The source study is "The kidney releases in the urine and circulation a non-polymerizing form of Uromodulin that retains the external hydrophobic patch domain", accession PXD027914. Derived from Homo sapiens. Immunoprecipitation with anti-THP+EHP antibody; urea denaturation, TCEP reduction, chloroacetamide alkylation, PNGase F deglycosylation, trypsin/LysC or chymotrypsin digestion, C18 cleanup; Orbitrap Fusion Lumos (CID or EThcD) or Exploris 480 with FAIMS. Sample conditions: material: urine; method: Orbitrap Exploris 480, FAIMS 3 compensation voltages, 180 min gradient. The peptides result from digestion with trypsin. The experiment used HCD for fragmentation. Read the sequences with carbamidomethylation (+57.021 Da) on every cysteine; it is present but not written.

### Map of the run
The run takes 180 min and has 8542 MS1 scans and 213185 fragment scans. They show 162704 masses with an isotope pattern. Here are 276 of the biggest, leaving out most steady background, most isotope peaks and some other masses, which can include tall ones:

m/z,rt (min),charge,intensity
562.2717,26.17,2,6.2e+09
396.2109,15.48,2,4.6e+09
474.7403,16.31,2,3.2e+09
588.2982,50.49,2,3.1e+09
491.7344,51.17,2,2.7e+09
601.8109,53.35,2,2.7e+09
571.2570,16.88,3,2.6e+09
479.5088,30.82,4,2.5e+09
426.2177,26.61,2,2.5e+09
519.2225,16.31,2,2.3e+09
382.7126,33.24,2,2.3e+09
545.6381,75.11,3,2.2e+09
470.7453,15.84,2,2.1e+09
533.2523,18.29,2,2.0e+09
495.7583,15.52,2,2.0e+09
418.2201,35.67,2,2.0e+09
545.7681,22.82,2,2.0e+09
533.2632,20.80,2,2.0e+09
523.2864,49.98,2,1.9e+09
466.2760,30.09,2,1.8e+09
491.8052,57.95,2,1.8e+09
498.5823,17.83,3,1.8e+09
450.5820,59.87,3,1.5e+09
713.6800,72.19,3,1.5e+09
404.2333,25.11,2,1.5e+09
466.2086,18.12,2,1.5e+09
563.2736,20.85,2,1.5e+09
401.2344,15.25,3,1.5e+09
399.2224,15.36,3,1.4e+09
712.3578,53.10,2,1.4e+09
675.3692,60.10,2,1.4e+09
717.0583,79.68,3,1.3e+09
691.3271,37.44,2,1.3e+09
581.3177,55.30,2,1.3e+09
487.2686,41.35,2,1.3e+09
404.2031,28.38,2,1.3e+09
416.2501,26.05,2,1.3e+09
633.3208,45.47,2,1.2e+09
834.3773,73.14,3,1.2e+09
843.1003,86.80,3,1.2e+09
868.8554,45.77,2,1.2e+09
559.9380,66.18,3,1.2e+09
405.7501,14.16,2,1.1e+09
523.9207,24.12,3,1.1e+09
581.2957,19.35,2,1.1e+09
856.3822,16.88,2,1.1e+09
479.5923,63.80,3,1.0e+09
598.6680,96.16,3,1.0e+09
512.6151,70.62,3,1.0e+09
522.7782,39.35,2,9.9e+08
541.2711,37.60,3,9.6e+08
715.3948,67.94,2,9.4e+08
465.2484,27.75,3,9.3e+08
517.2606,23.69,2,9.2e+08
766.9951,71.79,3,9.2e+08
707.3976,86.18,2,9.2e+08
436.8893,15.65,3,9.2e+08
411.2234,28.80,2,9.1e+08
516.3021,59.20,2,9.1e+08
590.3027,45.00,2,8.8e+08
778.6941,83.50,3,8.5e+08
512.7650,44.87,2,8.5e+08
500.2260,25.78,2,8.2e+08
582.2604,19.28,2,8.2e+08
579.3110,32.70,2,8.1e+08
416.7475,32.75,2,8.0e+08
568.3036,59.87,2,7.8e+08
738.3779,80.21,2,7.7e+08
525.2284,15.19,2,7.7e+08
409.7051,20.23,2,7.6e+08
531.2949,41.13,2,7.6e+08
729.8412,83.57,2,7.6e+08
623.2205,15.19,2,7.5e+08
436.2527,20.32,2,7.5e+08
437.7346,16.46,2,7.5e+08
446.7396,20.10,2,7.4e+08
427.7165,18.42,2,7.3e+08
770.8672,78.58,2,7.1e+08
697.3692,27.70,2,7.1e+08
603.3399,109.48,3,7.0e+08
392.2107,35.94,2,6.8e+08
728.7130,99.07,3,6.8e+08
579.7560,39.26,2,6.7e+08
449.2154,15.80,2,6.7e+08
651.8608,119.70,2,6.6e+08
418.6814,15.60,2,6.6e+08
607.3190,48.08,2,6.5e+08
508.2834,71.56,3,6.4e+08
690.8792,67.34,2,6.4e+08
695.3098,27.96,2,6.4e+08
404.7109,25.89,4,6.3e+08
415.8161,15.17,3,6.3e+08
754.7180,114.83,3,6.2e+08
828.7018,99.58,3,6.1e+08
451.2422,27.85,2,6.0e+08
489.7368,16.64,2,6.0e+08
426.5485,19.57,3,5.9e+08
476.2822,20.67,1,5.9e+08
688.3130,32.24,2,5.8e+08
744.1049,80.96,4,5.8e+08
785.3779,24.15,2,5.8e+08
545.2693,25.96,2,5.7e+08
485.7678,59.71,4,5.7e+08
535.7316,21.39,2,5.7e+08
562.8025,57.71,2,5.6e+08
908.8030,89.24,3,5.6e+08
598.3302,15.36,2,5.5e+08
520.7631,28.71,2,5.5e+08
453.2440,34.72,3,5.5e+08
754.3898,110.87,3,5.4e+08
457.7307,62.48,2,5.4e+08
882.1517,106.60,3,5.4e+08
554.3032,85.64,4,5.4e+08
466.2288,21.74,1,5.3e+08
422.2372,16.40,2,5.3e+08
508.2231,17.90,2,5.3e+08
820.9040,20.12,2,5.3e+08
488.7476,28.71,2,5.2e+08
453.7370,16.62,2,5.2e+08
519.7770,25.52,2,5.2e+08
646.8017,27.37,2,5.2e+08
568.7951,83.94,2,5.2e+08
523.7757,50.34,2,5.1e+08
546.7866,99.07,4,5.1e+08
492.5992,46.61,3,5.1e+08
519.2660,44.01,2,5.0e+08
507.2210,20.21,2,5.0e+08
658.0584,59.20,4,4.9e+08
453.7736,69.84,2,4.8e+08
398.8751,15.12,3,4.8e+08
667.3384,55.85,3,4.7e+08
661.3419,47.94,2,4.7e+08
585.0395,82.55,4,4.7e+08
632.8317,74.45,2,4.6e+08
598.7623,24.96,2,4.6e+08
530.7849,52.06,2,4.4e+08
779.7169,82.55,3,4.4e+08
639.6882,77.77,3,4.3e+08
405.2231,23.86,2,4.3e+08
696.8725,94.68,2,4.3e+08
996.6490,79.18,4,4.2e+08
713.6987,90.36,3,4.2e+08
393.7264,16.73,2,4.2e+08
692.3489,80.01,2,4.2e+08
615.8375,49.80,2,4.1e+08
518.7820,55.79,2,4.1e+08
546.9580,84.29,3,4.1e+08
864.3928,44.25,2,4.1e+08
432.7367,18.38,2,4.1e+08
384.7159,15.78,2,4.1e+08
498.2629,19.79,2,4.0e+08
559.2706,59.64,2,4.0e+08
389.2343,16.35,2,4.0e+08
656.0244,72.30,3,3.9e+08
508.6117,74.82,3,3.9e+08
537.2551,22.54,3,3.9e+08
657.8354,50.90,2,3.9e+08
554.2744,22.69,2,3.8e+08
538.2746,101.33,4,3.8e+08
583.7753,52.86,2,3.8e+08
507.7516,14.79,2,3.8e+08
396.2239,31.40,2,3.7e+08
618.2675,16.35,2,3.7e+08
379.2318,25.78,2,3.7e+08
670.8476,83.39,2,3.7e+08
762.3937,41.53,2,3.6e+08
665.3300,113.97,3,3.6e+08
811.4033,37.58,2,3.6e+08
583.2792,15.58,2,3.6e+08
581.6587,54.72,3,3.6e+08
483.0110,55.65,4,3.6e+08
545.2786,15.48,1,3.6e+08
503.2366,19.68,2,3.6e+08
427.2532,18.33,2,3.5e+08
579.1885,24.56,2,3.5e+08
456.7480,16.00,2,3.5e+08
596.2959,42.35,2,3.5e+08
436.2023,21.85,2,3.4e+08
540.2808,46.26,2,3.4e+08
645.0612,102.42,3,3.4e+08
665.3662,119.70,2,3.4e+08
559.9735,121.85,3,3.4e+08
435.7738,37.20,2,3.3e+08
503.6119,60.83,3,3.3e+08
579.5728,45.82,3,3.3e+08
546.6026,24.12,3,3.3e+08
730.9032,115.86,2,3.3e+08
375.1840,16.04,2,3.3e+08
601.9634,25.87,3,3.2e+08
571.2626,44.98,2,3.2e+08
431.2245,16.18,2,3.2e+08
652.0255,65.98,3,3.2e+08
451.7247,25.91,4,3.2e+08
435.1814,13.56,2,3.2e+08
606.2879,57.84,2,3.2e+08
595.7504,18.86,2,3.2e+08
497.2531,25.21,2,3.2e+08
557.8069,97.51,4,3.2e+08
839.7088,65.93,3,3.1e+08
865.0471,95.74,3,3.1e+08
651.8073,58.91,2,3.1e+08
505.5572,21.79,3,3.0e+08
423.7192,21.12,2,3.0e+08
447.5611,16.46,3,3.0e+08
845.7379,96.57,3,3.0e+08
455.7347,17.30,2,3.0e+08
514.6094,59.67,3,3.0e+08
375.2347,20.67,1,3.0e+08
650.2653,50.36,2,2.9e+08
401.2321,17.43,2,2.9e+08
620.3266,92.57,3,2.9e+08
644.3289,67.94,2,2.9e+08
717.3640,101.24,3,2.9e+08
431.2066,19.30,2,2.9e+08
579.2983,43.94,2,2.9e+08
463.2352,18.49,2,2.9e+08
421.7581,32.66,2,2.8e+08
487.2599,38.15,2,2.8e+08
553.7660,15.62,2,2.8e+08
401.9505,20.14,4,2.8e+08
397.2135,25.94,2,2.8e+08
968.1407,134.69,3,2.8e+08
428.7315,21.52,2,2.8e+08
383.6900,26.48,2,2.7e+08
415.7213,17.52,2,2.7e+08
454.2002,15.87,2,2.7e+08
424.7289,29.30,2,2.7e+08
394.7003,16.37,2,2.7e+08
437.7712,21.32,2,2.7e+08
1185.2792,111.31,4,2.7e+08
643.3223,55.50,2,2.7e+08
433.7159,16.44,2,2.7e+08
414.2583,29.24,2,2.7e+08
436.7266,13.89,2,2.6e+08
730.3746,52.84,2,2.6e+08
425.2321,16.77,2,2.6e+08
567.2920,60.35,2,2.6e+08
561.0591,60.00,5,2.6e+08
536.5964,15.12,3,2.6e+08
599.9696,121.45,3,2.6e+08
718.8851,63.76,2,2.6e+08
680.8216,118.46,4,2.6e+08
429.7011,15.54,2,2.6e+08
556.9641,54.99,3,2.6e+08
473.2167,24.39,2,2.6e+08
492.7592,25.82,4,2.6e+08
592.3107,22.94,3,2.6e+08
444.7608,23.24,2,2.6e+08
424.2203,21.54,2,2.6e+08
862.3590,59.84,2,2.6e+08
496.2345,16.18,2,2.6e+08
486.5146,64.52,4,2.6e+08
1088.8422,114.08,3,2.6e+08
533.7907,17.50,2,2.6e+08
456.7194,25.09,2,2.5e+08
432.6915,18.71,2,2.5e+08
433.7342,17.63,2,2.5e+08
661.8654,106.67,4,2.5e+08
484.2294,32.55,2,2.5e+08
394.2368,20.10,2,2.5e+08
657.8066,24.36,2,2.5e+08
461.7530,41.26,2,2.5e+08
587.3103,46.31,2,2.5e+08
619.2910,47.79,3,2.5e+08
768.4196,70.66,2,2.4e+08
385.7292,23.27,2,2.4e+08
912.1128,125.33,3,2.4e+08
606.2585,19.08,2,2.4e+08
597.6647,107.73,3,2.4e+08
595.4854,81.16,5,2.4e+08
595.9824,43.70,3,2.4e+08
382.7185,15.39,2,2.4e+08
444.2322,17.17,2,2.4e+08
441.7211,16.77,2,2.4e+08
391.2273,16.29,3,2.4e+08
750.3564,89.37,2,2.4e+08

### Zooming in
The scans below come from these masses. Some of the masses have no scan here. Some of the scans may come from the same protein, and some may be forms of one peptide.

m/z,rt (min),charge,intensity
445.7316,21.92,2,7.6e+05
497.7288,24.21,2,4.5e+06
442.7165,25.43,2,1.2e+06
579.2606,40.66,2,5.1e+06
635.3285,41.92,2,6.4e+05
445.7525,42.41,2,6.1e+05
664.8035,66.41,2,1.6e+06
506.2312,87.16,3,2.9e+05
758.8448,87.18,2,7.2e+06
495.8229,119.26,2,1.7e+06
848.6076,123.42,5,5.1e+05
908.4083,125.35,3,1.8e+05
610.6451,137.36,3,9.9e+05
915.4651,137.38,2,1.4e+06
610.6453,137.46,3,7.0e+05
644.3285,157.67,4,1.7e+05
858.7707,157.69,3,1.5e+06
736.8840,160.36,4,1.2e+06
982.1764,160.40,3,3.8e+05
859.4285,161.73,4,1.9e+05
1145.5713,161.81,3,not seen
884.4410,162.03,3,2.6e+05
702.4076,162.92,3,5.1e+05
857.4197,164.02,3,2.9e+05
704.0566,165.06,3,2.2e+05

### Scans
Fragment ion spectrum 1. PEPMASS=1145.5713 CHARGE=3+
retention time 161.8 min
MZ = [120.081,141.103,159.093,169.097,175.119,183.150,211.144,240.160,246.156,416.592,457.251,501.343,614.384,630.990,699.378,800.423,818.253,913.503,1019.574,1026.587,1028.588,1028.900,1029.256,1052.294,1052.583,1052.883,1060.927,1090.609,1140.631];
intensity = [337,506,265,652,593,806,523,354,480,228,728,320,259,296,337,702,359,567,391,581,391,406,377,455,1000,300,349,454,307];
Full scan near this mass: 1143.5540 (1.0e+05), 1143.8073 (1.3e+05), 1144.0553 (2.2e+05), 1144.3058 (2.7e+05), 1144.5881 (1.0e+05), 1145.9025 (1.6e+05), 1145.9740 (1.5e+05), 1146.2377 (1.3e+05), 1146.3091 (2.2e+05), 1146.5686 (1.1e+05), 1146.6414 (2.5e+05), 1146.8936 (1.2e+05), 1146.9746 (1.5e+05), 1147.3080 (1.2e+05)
Candidate: [Gln->pyro-Glu]-QMDCNWELHKEVGTTPIVTWLLTEIPAGGR (tentative)
Source protein: Xaa-Pro aminopeptidase 2 (XPNPEP2, O43895), if the peptide is right
Peak labels: 159.093 imm W | 175.119 y1 | 457.251 y5 | 699.378 y7 | 800.423 y8 | 818.253 b6 | 913.503 y9 | 1026.587 y10

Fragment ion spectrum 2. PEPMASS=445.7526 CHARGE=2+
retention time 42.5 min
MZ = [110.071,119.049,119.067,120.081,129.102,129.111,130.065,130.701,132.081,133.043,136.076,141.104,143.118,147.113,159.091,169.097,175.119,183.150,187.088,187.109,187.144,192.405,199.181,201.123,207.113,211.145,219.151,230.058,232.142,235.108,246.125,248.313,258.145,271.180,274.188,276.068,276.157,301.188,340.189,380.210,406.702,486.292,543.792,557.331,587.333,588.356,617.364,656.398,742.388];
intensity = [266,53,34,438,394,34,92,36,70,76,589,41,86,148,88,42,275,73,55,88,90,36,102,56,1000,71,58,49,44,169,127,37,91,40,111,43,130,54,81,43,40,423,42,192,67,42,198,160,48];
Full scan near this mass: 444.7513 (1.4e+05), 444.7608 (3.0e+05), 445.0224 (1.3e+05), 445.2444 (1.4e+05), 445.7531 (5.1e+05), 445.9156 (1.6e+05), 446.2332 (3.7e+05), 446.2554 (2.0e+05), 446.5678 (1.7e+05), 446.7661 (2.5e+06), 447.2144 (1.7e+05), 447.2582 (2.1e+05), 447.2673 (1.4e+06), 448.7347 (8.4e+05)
Candidate: SFVAPLEK (firm)
Source protein: Pigment epithelium-derived factor (SERPINF1, P36955)
Peak labels: 120.081 imm F | 129.102 y1-H2O | 141.104 internal AP-CO | 147.113 y1 | 169.097 internal AP | 183.150 internal PL-CO | 207.113 a2 | 211.145 internal PL | 235.108 b2 | 258.145 y2-H2O | 276.157 y2 | 340.189 internal PLE | 486.292 y4 | 557.331 y5 | 656.398 y6

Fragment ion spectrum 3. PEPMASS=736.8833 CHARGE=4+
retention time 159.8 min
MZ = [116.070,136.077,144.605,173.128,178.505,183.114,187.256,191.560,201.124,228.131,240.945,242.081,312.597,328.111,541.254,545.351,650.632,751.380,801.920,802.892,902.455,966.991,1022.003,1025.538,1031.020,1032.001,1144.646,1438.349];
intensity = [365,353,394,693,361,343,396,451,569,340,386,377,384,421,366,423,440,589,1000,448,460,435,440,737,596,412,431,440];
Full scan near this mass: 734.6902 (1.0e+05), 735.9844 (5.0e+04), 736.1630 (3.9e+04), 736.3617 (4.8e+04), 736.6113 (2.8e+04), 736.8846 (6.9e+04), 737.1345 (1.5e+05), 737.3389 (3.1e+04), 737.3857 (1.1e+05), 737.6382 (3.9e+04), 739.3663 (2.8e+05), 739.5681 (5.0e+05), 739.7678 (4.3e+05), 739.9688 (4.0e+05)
Candidate: VTQN[Deamidated]LTLIEESLTSEFIHDIDRELK (fair) or VTQ[Deamidated]NLTLIEESLTSEFIHDIDRELK (speculative)
Source protein: Pigment epithelium-derived factor (SERPINF1, P36955)
Peak labels, taking the likeliest candidate: 173.128 a2 | 183.114 b2-H2O | 201.124 b2 | 545.351 y4 | 751.380 y12++ | 801.920 y13++ | 1022.003 y17-H2O++ | 1025.538 y8 | 1031.020 y17++

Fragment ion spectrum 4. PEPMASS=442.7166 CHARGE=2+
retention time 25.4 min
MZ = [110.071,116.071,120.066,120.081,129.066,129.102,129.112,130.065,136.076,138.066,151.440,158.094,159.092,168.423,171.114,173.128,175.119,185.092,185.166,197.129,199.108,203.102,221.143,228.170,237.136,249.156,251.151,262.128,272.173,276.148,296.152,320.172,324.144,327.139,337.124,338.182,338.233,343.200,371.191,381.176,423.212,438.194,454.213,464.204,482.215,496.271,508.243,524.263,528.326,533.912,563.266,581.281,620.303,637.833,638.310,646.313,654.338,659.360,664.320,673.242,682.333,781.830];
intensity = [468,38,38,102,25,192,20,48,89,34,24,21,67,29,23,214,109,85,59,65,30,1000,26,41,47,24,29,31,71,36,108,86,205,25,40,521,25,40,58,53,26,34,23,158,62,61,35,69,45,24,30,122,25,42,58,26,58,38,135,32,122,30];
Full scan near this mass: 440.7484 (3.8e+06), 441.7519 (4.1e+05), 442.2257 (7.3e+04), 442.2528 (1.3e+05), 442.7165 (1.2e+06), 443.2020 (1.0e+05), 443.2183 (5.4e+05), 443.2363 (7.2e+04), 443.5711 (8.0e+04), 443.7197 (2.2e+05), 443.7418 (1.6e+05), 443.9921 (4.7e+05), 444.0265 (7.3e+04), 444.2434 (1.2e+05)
Candidate: TVHWGTPS (good)
Source protein: Xaa-Pro aminopeptidase 2 (XPNPEP2, O43895)
Peak labels: 110.071 imm H | 159.092 imm W | 171.114 internal TP-CO | 173.128 a2 | 185.092 y2-H2O | 199.108 internal TP | 203.102 y2 | 237.136 internal VH | 296.152 internal HW-CO | 320.172 b3-H2O | 324.144 internal HW | 338.182 b3 | 423.212 internal VHW | 482.215 internal HWGT | 524.263 b4 | 563.266 b5-H2O | 581.281 b5 | 654.338 a6 | 664.320 b6-H2O | 682.333 b6

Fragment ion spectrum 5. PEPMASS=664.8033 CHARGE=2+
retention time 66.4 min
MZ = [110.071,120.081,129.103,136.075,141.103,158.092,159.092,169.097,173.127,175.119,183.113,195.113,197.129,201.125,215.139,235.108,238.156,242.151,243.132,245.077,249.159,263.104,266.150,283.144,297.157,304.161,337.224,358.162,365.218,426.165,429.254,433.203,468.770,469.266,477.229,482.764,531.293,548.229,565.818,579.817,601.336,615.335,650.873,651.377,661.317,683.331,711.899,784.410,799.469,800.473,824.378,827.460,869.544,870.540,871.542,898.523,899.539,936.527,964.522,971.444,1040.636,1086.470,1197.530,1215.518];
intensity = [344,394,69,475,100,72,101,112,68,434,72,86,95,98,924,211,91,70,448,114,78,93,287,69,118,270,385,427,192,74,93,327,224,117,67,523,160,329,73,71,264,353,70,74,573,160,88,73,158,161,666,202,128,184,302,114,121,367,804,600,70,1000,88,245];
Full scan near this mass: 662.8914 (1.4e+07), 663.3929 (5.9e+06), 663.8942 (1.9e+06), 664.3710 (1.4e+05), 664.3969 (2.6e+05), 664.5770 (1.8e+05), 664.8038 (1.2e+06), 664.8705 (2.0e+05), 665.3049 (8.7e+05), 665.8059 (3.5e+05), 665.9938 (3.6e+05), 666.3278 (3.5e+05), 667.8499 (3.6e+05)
Candidate: LEDFYLDEER (firm)
Source protein: Pigment epithelium-derived factor (SERPINF1, P36955)
Peak labels: 120.081 imm F | 136.075 imm Y | 158.092 y1-NH3 | 175.119 y1 | 215.139 a2 | 235.108 internal DF-CO | 243.132 b2 | 245.077 internal ED | 263.104 internal DF | 304.161 y2 | 358.162 b3 | 426.165 internal DFY | 433.203 y3 | 548.229 y4 | 661.317 y5 | 824.378 y6 | 971.444 y7 | 1086.470 y8 | 1215.518 y9

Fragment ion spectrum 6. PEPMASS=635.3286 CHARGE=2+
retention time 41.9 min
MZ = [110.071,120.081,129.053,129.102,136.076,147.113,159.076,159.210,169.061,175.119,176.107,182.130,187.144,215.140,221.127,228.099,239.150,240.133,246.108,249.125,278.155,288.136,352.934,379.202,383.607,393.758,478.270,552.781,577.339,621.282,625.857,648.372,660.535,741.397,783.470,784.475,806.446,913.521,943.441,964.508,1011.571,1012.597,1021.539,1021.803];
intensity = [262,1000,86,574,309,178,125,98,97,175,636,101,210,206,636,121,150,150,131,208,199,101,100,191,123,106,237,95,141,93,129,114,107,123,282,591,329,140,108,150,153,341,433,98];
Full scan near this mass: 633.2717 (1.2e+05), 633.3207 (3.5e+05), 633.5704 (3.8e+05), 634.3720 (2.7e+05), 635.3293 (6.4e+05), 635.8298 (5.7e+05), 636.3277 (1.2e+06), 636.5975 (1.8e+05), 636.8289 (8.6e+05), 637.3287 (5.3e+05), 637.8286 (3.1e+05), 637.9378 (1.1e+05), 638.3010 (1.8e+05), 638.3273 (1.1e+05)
Candidate: FTGSAGTAVVTMK (firm)
Source protein: Xaa-Pro aminopeptidase 2 (XPNPEP2, O43895)
Peak labels: 120.081 imm F | 129.102 y1-H2O | 147.113 y1 | 159.076 internal TG | 221.127 a2 | 228.099 internal TGS-H2O | 246.108 internal TGS | 249.125 b2 | 278.155 y2 | 288.136 b3-H2O | 379.202 y3 | 478.270 y4 | 577.339 y5 | 648.372 y6 | 806.446 y8 | 964.508 y10 | 1021.539 y11

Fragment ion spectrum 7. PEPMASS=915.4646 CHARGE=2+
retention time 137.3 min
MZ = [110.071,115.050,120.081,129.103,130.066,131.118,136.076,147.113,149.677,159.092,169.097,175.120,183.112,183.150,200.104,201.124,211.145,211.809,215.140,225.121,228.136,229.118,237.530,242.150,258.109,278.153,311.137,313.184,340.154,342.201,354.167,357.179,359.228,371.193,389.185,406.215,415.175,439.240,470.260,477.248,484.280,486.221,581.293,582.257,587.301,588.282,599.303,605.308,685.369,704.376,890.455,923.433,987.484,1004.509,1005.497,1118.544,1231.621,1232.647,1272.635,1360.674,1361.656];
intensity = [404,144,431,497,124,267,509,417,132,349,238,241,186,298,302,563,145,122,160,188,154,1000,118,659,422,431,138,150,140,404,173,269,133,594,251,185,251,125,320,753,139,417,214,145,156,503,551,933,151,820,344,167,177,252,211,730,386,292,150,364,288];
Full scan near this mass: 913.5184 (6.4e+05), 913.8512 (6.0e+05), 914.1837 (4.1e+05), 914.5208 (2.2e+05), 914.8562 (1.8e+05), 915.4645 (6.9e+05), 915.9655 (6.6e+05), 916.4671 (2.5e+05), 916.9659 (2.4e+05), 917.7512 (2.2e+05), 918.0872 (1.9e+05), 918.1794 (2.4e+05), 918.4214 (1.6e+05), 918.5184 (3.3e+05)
Candidate: LDLQEINNWVQAQMK (firm)
Source protein: Pigment epithelium-derived factor (SERPINF1, P36955)
Peak labels: 129.103 y1-H2O | 147.113 y1 | 159.092 imm W | 200.104 internal QA | 201.124 a2 | 228.136 internal IN | 229.118 b2 | 242.150 internal LQ | 258.109 internal QE | 278.153 y2 | 342.201 b3 | 357.179 internal DLQ | 371.193 internal LQE | 389.185 y3-NH3 | 406.215 y3 | 415.175 internal NNW | 470.260 b4 | 477.248 y4 | 484.280 internal LQEI | 486.221 internal DLQE | 581.293 b5-H2O | 588.282 y5-NH3 | 599.303 b5 | 605.308 y5 | 704.376 y6 | 890.455 y7 | 987.484 y8-NH3 | 1004.509 y8 | 1118.544 y9 | 1231.621 y10 | 1360.674 y11

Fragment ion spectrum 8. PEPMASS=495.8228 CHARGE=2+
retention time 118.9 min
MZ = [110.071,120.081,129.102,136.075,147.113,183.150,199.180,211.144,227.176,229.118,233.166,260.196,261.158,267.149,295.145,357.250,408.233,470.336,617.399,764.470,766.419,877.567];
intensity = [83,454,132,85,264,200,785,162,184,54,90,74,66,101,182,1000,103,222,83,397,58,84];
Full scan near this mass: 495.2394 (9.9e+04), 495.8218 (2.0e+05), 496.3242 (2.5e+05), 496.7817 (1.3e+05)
Candidate: IIFFLPLK (firm)
Source protein: Pigment epithelium-derived factor (SERPINF1, P36955)
Peak labels: 120.081 imm F | 129.102 y1-H2O | 147.113 y1 | 183.150 internal LP-CO | 199.180 a2 | 211.144 internal LP | 227.176 b2 | 233.166 internal IF-CO | 260.196 y2 | 261.158 internal IF | 267.149 internal FF-CO | 295.145 internal FF | 357.250 y3 | 470.336 y4 | 617.399 y5 | 764.470 y6 | 877.567 y7

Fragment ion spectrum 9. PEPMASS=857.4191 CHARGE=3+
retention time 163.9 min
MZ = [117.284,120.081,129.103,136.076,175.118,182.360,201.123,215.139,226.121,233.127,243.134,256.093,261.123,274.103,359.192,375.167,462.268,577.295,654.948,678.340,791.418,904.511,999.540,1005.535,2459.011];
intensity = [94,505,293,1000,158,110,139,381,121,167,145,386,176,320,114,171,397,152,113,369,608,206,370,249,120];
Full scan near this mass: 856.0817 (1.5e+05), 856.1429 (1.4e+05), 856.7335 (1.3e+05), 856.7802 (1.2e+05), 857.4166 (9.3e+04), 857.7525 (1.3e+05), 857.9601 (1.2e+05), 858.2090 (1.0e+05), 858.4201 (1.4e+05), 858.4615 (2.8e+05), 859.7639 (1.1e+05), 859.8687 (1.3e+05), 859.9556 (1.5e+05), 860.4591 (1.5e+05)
Candidate: ASDIPYNPFFYSYTLLTDSSIR (good)
Source protein: Xaa-Pro aminopeptidase 2 (XPNPEP2, O43895)
Peak labels: 120.081 imm F | 136.076 imm Y | 175.118 y1 | 201.123 internal SI | 215.139 internal TL | 233.127 internal PY-CO | 256.093 b3-H2O | 261.123 internal PY | 274.103 b3 | 375.167 internal PYN | 462.268 y4 | 577.295 y5 | 678.340 y6 | 791.418 y7 | 904.511 y8

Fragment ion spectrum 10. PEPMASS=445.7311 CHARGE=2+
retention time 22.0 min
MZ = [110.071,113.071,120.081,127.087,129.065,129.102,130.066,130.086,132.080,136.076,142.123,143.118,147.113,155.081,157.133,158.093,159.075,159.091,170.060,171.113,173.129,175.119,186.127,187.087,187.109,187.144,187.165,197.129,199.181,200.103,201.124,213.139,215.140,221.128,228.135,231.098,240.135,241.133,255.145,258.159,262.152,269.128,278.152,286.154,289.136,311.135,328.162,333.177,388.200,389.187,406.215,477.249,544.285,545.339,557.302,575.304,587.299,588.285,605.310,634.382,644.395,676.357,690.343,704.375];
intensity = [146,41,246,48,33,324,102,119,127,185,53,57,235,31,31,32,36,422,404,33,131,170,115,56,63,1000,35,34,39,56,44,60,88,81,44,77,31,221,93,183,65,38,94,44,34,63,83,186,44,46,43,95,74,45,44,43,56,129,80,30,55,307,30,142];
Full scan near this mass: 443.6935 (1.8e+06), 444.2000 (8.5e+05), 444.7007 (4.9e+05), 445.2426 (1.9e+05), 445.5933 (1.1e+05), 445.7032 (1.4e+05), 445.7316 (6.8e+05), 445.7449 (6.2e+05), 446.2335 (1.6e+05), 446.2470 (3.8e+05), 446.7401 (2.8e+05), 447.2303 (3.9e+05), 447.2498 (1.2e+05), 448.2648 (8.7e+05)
Relative to scan 7, the neutral mass is about 939.47 Da lighter. Recurring here: scan 7's y1, y2, y3, y4, y5 and y6.
Candidate: WVQAQMK (firm)
Source protein: Pigment epithelium-derived factor (SERPINF1, P36955)
Peak labels: 129.102 y1-H2O | 130.086 y1-NH3 | 147.113 y1 | 159.091 imm W | 258.159 a2 | 278.152 y2 | 286.154 b2 | 328.162 internal QAQ | 388.200 y3-H2O | 389.187 y3-NH3 | 406.215 y3 | 477.249 y4 | 588.285 y5-NH3 | 605.310 y5 | 704.375 y6

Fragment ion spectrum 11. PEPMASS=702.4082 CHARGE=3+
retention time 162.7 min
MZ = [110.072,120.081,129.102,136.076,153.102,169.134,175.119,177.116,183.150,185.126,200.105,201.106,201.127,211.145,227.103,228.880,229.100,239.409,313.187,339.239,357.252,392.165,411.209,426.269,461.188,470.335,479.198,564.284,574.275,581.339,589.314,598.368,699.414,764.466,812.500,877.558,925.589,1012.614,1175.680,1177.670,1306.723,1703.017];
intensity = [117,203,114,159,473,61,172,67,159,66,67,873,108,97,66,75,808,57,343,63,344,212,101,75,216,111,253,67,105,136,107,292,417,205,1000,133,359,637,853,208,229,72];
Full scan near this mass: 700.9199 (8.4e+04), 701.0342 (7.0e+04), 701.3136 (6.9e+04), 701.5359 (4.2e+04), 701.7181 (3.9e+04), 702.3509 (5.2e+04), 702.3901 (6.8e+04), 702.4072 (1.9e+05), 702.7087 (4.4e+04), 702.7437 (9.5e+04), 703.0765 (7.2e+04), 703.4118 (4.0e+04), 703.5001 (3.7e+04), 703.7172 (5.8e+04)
Relative to scan 8, the neutral mass is about 1114.57 Da heavier. The peaks in common include that scan's y3, y4, y6 and y7.
Candidate: IAQLPLTGSM[Oxidation]SIIFFLPLK (good)
Source protein: Pigment epithelium-derived factor (SERPINF1, P36955)
Peak labels: 120.081 imm F | 129.102 y1-H2O | 185.126 b2 | 313.187 b3 | 339.239 y3-H2O | 357.252 y3 | 426.269 b4 | 470.335 y4 | 764.466 y6 | 877.558 y7

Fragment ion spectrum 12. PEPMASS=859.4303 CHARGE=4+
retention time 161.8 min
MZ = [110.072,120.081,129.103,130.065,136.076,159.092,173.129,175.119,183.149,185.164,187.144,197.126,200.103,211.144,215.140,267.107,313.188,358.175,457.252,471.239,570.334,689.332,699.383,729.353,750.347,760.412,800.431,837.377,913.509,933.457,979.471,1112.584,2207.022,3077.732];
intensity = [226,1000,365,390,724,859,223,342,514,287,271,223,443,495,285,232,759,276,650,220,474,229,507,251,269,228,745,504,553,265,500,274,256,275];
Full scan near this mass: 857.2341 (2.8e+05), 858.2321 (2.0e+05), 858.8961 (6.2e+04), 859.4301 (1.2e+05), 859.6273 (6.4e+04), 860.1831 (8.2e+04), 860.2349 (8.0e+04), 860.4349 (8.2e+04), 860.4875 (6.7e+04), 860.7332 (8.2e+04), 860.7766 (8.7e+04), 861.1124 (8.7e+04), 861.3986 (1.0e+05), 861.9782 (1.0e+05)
Candidate: [Gln->pyro-Glu]-QMDCNWELHKEVGTTPIVTWLLTEIPAGGR (tentative)
Source protein: Xaa-Pro aminopeptidase 2 (XPNPEP2, O43895), if the peptide is right
Peak labels: 110.072 imm H | 159.092 imm W | 175.119 y1 | 457.252 y5 | 570.334 y6 | 699.383 y7 | 800.431 y8 | 913.509 y9

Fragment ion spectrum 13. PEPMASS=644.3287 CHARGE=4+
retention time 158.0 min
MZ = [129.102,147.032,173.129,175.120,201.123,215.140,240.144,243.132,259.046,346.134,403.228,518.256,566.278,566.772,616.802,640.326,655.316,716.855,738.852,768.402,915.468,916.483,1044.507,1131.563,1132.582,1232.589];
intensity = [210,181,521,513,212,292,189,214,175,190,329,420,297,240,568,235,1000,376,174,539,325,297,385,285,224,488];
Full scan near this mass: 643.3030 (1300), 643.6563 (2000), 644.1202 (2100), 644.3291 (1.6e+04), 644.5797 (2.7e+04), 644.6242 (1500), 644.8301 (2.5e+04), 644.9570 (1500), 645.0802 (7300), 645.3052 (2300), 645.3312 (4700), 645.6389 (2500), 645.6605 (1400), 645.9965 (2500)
Candidate: VTQN[Deamidated]LTLIEESLTSEFIHDIDR (fair) or VTQ[Deamidated]NLTLIEESLTSEFIHDIDR (speculative)
Source protein: Pigment epithelium-derived factor (SERPINF1, P36955)
Peak labels, taking the likeliest candidate: 173.129 a2 | 175.120 y1 | 201.123 b2 | 215.140 internal LT | 243.132 internal IE | 403.228 y3 | 518.256 y4 | 566.278 y9++ | 616.802 y10++ | 640.326 b6-H2O | 655.316 y5 | 716.855 y12++ | 768.402 y6 | 915.468 y7 | 1044.507 y8 | 1131.563 y9 | 1232.589 y10

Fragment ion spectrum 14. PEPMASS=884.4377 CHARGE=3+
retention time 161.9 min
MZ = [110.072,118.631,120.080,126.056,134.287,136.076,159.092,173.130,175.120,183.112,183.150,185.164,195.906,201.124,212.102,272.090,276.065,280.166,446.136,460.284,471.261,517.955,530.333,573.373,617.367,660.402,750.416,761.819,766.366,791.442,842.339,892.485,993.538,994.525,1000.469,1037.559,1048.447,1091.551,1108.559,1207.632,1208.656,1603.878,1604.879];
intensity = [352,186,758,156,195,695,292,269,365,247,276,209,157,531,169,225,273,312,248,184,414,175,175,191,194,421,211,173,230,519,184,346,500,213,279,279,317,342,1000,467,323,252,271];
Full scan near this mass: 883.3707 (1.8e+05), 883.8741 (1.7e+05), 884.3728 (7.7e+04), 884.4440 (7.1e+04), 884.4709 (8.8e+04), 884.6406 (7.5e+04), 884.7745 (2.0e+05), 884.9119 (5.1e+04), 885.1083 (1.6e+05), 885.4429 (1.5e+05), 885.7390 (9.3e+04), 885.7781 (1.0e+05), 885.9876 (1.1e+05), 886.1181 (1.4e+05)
Candidate: N[Deamidated]CSTNPPYLPVTVVN[Deamidated]TTMSLTALR (firm)
Source protein: Xaa-Pro aminopeptidase 2 (XPNPEP2, O43895)
Peak labels: 136.076 imm Y | 175.120 y1 | 183.112 internal VT-H2O | 201.124 internal VT | 212.102 internal NP | 276.065 b2 | 446.136 b4-H2O | 460.284 y4 | 471.261 internal PPYL | 573.373 y5 | 660.402 y6 | 791.442 y7 | 892.485 y8 | 993.538 y9 | 1037.559 y19++ | 1048.447 b9 | 1091.551 y10-NH3 | 1108.559 y10 | 1207.632 y11 | 1603.878 y15 | 1604.879 y15 iso1

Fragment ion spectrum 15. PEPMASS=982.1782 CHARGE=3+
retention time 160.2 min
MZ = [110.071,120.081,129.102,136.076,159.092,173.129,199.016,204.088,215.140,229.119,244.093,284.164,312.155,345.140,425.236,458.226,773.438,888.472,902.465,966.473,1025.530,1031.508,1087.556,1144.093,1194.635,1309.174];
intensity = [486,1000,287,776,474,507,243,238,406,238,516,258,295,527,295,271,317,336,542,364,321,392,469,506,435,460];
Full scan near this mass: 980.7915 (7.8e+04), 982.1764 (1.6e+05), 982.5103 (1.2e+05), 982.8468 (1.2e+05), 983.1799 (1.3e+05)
Candidate: VTQ[Deamidated]NLTLIEESLTSEFIHDIDRELK (tentative) or VTQN[Deamidated]LTLIEESLTSEFIHDIDRELK (tentative) or VTQNLTLIEESLTSEFIHDIDRELK as its M+1 isotope (speculative)
The 1 Da shift has two readings: isotope or deamidation.
Source protein: Pigment epithelium-derived factor (SERPINF1, P36955)
Peak labels, taking the likeliest candidate: 110.071 imm H | 120.081 imm F | 129.102 y1-H2O | 173.129 a2 | 229.119 internal DI | 244.093 internal Q[Deamidated]N | 312.155 b3-H2O | 345.140 internal TQ[Deamidated]N | 773.438 y6 | 888.472 y7 | 966.473 y16++ | 1025.530 y8 | 1087.556 y18++ | 1144.093 y19++ | 1194.635 y20++

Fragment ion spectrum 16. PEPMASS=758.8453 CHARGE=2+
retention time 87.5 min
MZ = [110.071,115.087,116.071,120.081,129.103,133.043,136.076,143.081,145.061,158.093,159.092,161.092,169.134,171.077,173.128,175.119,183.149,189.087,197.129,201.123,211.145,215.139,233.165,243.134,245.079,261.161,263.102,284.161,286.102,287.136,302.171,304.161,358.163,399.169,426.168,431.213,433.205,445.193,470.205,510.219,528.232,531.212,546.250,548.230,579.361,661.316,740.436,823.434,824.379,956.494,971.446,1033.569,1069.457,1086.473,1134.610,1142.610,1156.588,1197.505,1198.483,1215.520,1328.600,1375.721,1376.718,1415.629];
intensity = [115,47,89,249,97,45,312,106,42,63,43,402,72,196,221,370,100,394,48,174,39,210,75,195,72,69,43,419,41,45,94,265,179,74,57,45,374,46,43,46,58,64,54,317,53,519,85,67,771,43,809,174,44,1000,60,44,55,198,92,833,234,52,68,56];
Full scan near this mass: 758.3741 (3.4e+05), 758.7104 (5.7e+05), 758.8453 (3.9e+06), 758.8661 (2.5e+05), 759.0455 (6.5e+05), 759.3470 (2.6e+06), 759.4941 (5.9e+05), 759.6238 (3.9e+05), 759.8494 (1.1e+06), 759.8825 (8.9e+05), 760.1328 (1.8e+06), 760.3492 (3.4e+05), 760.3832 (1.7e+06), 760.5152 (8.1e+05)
Compared with scan 5, the neutral mass is about 188.08 Da heavier. Shared peaks include that scan's y2, y3, y4, y5, y6, y7, y8 and y9. Moved by the same mass: that scan's b2 to 431.213 (b4 here).
Candidate: TSLEDFYLDEER (firm)
Source protein: Pigment epithelium-derived factor (SERPINF1, P36955)
Peak labels: 120.081 imm F | 136.076 imm Y | 158.093 y1-NH3 | 161.092 a2 | 171.077 b2-H2O | 173.128 internal SL-CO | 175.119 y1 | 189.087 b2 | 201.123 internal SL | 215.139 internal LE-CO | 243.134 internal LE | 245.079 internal ED | 263.102 internal DF | 284.161 b3-H2O | 287.136 y2-NH3 | 302.171 b3 | 304.161 y2 | 358.163 internal LED | 426.168 internal DFY | 431.213 b4 | 433.205 y3 | 445.193 internal SLED | 528.232 b5-H2O | 548.230 y4 | 661.316 y5 | 824.379 y6 | 971.446 y7 | 1069.457 y8-NH3 | 1086.473 y8 | 1197.505 y9-H2O | 1198.483 y9-NH3 | 1215.520 y9 | 1328.600 y10 | 1415.629 y11

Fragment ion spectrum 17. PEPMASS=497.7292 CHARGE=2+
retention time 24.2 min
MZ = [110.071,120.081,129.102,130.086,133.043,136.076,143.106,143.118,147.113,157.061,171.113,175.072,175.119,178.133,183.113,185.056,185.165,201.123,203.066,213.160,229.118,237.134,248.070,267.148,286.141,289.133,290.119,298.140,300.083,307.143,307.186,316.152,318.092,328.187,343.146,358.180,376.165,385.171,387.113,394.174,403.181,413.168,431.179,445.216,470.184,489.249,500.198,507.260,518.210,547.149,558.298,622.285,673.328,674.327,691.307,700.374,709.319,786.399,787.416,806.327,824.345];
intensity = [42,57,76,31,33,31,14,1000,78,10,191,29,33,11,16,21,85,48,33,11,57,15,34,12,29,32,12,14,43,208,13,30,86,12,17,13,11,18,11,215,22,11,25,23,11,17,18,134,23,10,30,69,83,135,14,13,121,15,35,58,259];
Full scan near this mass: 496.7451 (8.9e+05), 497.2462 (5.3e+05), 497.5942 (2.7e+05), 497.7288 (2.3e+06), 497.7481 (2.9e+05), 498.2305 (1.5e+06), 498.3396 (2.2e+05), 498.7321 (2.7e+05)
Candidate: GLDSDLSCK (firm)
Source protein: Pigment epithelium-derived factor (SERPINF1, P36955)
Peak labels: 129.102 y1-H2O | 130.086 y1-NH3 | 133.043 imm C(cam) | 143.118 a2 | 147.113 y1 | 171.113 b2 | 175.072 internal DS-CO | 183.113 internal LS-H2O | 185.056 internal DS-H2O | 201.123 internal LS | 203.066 internal DS | 229.118 internal LD | 248.070 internal SC | 286.141 b3 | 289.133 y2-H2O | 290.119 y2-NH3 | 298.140 internal LDS-H2O | 300.083 internal DSD-H2O | 307.143 y2 | 316.152 internal LDS | 318.092 internal DSD | 376.165 y3-H2O | 394.174 y3 | 403.181 internal SDLS | 431.179 internal LDSD | 470.184 b5-H2O | 489.249 y4-H2O | 507.260 y4 | 622.285 y5 | 691.307 y6-H2O | 709.319 y6 | 824.345 y7

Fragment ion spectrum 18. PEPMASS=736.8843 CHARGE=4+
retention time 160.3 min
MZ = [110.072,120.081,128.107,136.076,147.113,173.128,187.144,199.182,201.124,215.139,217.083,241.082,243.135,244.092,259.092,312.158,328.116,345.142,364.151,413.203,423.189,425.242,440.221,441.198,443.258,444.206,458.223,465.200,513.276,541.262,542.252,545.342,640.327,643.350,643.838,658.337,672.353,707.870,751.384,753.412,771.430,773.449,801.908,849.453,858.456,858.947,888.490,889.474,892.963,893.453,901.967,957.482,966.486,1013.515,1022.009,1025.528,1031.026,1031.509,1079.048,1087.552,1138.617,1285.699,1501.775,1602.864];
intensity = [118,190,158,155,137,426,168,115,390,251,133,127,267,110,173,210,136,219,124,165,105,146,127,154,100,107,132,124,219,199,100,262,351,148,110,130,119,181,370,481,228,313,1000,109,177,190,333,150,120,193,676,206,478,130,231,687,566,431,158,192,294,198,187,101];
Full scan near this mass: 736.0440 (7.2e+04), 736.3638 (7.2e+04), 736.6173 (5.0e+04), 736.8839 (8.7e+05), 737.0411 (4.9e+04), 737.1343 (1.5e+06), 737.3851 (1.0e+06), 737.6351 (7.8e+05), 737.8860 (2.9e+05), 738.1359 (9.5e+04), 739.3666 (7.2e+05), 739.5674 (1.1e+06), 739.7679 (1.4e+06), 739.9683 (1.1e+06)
Candidate: VTQ[Deamidated]NLTLIEESLTSEFIHDIDRELK (tentative) or VTQN[Deamidated]LTLIEESLTSEFIHDIDRELK (tentative)
The doubt is over which residue is modified.
Source protein: Pigment epithelium-derived factor (SERPINF1, P36955)
Peak labels, taking the likeliest candidate: 110.072 imm H | 120.081 imm F | 147.113 y1 | 173.128 a2 | 187.144 internal LT-CO | 201.124 b2 | 215.139 internal LT | 217.083 internal ES | 241.082 internal EE-H2O | 243.135 internal IE | 244.092 internal Q[Deamidated]N | 259.092 internal EE | 312.158 b3-H2O | 345.142 internal TQ[Deamidated]N | 364.151 internal SEF | 444.206 b4 | 458.223 internal TQ[Deamidated]NL | 465.200 internal TSEF | 513.276 y8++ | 545.342 y4 | 640.327 b6-H2O | 643.350 y10++ | 658.337 b6 | 707.870 y11++ | 751.384 y12++ | 753.412 b7-H2O | 771.430 b7 | 773.449 y6 | 801.908 y13++ | 849.453 y14-H2O++ | 858.456 y14++ | 888.490 y7 | 892.963 y15-H2O++ | 893.453 y15-NH3++ | 901.967 y15++ | 957.482 y16-H2O++ | 966.486 y16++ | 1022.009 y17-H2O++ | 1025.528 y8 | 1031.026 y17++ | 1079.048 y18-NH3++ | 1087.552 y18++ | 1138.617 y9 | 1285.699 y10 | 1501.775 y12

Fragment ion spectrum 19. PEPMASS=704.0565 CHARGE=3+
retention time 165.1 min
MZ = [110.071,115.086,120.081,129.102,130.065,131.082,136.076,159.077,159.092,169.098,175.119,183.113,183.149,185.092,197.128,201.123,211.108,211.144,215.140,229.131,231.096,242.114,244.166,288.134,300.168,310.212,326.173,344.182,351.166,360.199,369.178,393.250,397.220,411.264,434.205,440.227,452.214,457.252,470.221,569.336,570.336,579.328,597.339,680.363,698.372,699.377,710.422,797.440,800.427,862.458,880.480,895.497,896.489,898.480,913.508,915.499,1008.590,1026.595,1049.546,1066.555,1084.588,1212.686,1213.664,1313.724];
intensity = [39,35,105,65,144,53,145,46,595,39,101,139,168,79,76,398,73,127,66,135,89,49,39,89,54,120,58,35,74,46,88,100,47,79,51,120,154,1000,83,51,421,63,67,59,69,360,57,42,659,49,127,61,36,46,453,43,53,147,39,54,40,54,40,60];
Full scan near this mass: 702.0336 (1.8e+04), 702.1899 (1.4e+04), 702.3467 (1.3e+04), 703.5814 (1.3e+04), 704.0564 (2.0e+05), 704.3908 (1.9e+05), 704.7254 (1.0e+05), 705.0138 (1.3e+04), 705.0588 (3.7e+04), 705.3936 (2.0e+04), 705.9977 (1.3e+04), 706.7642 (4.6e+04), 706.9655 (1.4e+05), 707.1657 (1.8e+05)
Candidate: EVGTTPIVTWLLTEIPAGGR (firm)
Source protein: Xaa-Pro aminopeptidase 2 (XPNPEP2, O43895)
Peak labels: 131.082 internal GT-CO | 159.077 internal GT | 159.092 imm W | 169.098 internal PA | 175.119 y1 | 183.149 internal PI-CO | 197.128 internal LT-H2O | 201.123 a2 | 211.108 b2-H2O | 211.144 internal PI | 215.140 internal LT | 229.131 y5++ | 231.096 internal TE | 288.134 internal TW | 300.168 internal WL | 310.212 internal PIV | 326.173 internal LTE-H2O | 344.182 internal LTE | 360.199 y4 | 369.178 b4-H2O | 440.227 y5-NH3 | 457.252 y5 | 470.221 b5-H2O | 570.336 y6 | 597.339 internal PIVTW | 680.363 b7-H2O | 698.372 b7 | 699.377 y7 | 710.422 internal PIVTWL | 797.440 b8 | 800.427 y8 | 880.480 b9-H2O | 895.497 y9-H2O | 896.489 y9-NH3 | 898.480 b9 | 913.508 y9 | 1008.590 y10-H2O | 1026.595 y10 | 1066.555 b10-H2O | 1313.724 y12

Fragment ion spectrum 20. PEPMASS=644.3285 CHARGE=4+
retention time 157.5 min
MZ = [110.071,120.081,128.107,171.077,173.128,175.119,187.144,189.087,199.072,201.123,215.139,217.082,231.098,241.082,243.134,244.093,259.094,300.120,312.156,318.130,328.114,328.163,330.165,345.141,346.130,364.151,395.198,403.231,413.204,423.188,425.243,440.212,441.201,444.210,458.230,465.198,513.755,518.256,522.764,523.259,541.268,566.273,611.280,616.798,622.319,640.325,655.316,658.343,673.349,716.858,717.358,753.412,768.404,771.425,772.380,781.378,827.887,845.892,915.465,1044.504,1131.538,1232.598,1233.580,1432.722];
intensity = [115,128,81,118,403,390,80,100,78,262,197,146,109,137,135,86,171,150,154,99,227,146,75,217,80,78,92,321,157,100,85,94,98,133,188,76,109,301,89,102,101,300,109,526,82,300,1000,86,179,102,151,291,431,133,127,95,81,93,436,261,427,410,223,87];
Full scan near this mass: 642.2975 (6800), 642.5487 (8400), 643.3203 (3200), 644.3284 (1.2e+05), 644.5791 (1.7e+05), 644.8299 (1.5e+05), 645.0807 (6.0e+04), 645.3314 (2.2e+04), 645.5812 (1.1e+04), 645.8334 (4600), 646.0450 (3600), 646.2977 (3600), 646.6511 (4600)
Candidate: VTQ[Deamidated]NLTLIEESLTSEFIHDIDR (good) or VTQN[Deamidated]LTLIEESLTSEFIHDIDR (speculative)
The doubt is over which residue is modified.
Source protein: Pigment epithelium-derived factor (SERPINF1, P36955)
Peak labels, taking the likeliest candidate: 110.071 imm H | 120.081 imm F | 171.077 internal TS-H2O | 173.128 a2 | 175.119 y1 | 187.144 internal LT-CO | 189.087 internal TS | 199.072 internal ES-H2O | 201.123 b2 | 215.139 internal LT | 217.082 internal ES | 231.098 internal TQ[Deamidated] | 241.082 internal EE-H2O | 243.134 internal IE | 244.093 internal Q[Deamidated]N | 259.094 internal EE | 300.120 internal TSE-H2O | 312.156 b3-H2O | 318.130 internal TSE | 328.163 y5++ | 330.165 b3 | 345.141 internal TQ[Deamidated]N | 364.151 internal SEF | 403.231 y3 | 444.210 b4 | 458.230 y7++ | 465.198 internal TSEF | 513.755 y8-H2O++ | 518.256 y4 | 522.764 y8++ | 566.273 y9++ | 616.798 y10++ | 640.325 b6-H2O | 655.316 y5 | 658.343 b6 | 673.349 y11++ | 716.858 y12++ | 717.358 y12++ iso1 | 753.412 b7-H2O | 768.404 y6 | 771.425 b7 | 772.380 y13-H2O++ | 781.378 y13++ | 845.892 y14++ | 915.465 y7 | 1044.504 y8 | 1131.538 y9 | 1232.598 y10 | 1432.722 y12

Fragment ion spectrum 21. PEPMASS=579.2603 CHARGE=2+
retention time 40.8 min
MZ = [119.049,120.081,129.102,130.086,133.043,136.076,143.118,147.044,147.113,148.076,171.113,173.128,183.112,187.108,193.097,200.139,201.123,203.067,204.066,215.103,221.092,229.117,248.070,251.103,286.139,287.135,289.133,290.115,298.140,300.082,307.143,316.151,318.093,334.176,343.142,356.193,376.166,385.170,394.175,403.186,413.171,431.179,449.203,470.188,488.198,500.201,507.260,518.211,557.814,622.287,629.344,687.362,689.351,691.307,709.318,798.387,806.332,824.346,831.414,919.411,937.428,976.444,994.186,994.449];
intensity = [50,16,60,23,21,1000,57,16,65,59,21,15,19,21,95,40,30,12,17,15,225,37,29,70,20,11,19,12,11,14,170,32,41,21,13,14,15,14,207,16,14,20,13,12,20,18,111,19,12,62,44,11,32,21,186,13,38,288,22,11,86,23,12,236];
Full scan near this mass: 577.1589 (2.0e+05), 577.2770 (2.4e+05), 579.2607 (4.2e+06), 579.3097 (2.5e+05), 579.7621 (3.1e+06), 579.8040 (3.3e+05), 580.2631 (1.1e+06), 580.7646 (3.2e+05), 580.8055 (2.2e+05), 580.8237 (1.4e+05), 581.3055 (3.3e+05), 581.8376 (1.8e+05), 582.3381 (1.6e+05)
Against scan 17, the neutral mass is about 163.06 Da heavier. Shared peaks include that scan's y1, y2, y3, y4, y5, y6 and y7. Moved by the same mass: scan 17's b2 to 334.176 (b3 here), b3 to 449.203 (b4 here).
Candidate: YGLDSDLSCK (firm)
Source protein: Pigment epithelium-derived factor (SERPINF1, P36955)
Peak labels: 129.102 y1-H2O | 130.086 y1-NH3 | 133.043 imm C(cam) | 136.076 imm Y | 143.118 internal GL-CO | 147.113 y1 | 171.113 internal GL | 173.128 internal LS-CO | 183.112 internal LS-H2O | 193.097 a2 | 201.123 internal LS | 203.067 internal DS | 221.092 b2 | 229.117 internal LD | 248.070 internal SC | 286.139 internal GLD | 289.133 y2-H2O | 290.115 y2-NH3 | 298.140 internal LDS-H2O | 300.082 internal DSD-H2O | 307.143 y2 | 316.151 internal LDS | 318.093 internal DSD | 334.176 b3 | 376.166 y3-H2O | 394.175 y3 | 431.179 internal LDSD | 449.203 b4 | 507.260 y4 | 622.287 y5 | 691.307 y6-H2O | 709.318 y6 | 806.332 y7-H2O | 824.346 y7 | 919.411 y8-H2O | 937.428 y8 | 976.444 y9-H2O | 994.449 y9

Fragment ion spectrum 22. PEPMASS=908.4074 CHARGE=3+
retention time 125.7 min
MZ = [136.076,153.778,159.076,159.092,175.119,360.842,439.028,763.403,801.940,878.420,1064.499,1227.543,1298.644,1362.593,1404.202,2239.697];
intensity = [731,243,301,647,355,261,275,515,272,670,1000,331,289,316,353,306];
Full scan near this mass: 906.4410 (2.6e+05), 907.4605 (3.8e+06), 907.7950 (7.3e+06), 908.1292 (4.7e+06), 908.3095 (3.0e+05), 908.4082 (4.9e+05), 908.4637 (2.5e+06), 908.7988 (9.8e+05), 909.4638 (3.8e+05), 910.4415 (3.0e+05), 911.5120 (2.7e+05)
Candidate: LSSDEMYLLDSGGQYWDGTTDITR (tentative)
Source protein: Xaa-Pro aminopeptidase 2 (XPNPEP2, O43895), if the peptide is right
Peak labels: 136.076 imm Y | 159.076 internal GT | 159.092 imm W | 175.119 y1 | 878.420 y8 | 1064.499 y9

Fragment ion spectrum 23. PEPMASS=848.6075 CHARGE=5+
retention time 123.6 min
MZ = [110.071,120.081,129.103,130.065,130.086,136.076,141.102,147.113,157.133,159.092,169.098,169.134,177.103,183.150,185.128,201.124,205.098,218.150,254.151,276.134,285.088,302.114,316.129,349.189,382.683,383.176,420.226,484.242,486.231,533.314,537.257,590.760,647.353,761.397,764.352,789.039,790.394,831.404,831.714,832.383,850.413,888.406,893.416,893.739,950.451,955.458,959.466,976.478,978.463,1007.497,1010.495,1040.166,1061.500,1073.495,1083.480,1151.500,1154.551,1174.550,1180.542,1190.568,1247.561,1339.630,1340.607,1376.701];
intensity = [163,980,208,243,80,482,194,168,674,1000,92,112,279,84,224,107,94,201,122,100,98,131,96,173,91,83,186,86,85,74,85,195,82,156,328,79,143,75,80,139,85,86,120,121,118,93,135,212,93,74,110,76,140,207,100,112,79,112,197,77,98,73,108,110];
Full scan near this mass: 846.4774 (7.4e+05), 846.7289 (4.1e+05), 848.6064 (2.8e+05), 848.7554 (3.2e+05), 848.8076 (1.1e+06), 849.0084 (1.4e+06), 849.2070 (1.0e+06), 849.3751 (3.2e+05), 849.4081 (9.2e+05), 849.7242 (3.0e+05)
Candidate: ALWDAGLNYGHGTGHGIGNFLCVHEWPVGFQSNNIAMAK (good)
Source protein: Xaa-Pro aminopeptidase 2 (XPNPEP2, O43895)
Peak labels: 110.071 imm H | 120.081 imm F | 129.103 y1-H2O | 130.086 y1-NH3 | 136.076 imm Y | 147.113 y1 | 157.133 a2 | 159.092 imm W | 177.103 internal GF-CO | 185.128 b2 | 201.124 y2-NH3 | 205.098 internal GF | 218.150 y2 | 254.151 internal PVG | 276.134 internal FQ | 302.114 internal WD | 316.129 internal EW | 349.189 y3 | 420.226 y4 | 486.231 b4 | 533.314 y5 | 647.353 y6 | 761.397 y7 | 831.404 y8-NH3 | 955.458 y17-H2O++ | 959.466 y9-NH3 | 976.478 y9 | 1061.500 b10 | 1174.550 y20++ | 1180.542 b11-H2O | 1339.630 b13-NH3 | 1376.701 y13

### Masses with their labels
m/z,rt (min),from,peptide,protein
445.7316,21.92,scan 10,WVQAQMK,SERPINF1
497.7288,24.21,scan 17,GLDSDLSCK,SERPINF1
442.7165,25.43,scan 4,TVHWGTPS,XPNPEP2
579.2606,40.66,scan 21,YGLDSDLSCK,SERPINF1
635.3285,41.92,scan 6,FTGSAGTAVVTMK,XPNPEP2
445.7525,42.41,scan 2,SFVAPLEK,SERPINF1
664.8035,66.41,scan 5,LEDFYLDEER,SERPINF1
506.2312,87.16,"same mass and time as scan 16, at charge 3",TSLEDFYLDEER,SERPINF1
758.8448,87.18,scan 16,TSLEDFYLDEER,SERPINF1
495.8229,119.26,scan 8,IIFFLPLK,SERPINF1
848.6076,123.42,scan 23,ALWDAGLNYGHGTGHGIGNFLCVHEWPVGFQSNNIAMAK,XPNPEP2
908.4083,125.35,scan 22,LSSDEMYLLDSGGQYWDGTTDITR (uncertain),"XPNPEP2, if the peptide is right"
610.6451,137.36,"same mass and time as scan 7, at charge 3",LDLQEINNWVQAQMK,SERPINF1
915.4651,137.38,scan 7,LDLQEINNWVQAQMK,SERPINF1
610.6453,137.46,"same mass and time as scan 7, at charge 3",LDLQEINNWVQAQMK,SERPINF1
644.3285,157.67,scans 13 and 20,VTQ[Deamidated]NLTLIEESLTSEFIHDIDR (site uncertain),SERPINF1
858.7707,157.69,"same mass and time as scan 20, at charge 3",VTQ[Deamidated]NLTLIEESLTSEFIHDIDR (site uncertain),SERPINF1
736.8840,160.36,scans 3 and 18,VTQN[Deamidated]LTLIEESLTSEFIHDIDRELK (uncertain),SERPINF1
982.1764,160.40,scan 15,VTQ[Deamidated]NLTLIEESLTSEFIHDIDRELK (uncertain),SERPINF1
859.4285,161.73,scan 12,[Gln->pyro-Glu]-QMDCNWELHKEVGTTPIVTWLLTEIPAGGR (uncertain),"XPNPEP2, if the peptide is right"
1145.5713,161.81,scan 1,[Gln->pyro-Glu]-QMDCNWELHKEVGTTPIVTWLLTEIPAGGR (uncertain),"XPNPEP2, if the peptide is right"
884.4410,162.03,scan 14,N[Deamidated]CSTNPPYLPVTVVN[Deamidated]TTMSLTALR,XPNPEP2
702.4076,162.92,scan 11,IAQLPLTGSM[Oxidation]SIIFFLPLK,SERPINF1
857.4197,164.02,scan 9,ASDIPYNPFFYSYTLLTDSSIR,XPNPEP2
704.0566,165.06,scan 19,EVGTTPIVTWLLTEIPAGGR,XPNPEP2

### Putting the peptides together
- Scans 2, 3, 5, 7, 8, 10, 11, 13, 15, 16, 17, 18, 20 and 21: 11 peptides of Pigment epithelium-derived factor (SERPINF1, P36955). These scans cover residues 153-160, 175-189, 226-237 and 253-306 of its 418 residues.
- Scans 4, 6, 9, 14, 19 and 23: 6 peptides of Xaa-Pro aminopeptidase 2 (XPNPEP2, O43895). These scans cover residues 35-58, 95-107, 134-153, 253-274, 465-472 and 510-548 of its 674 residues. Scans 1, 12 and 22 may belong here too.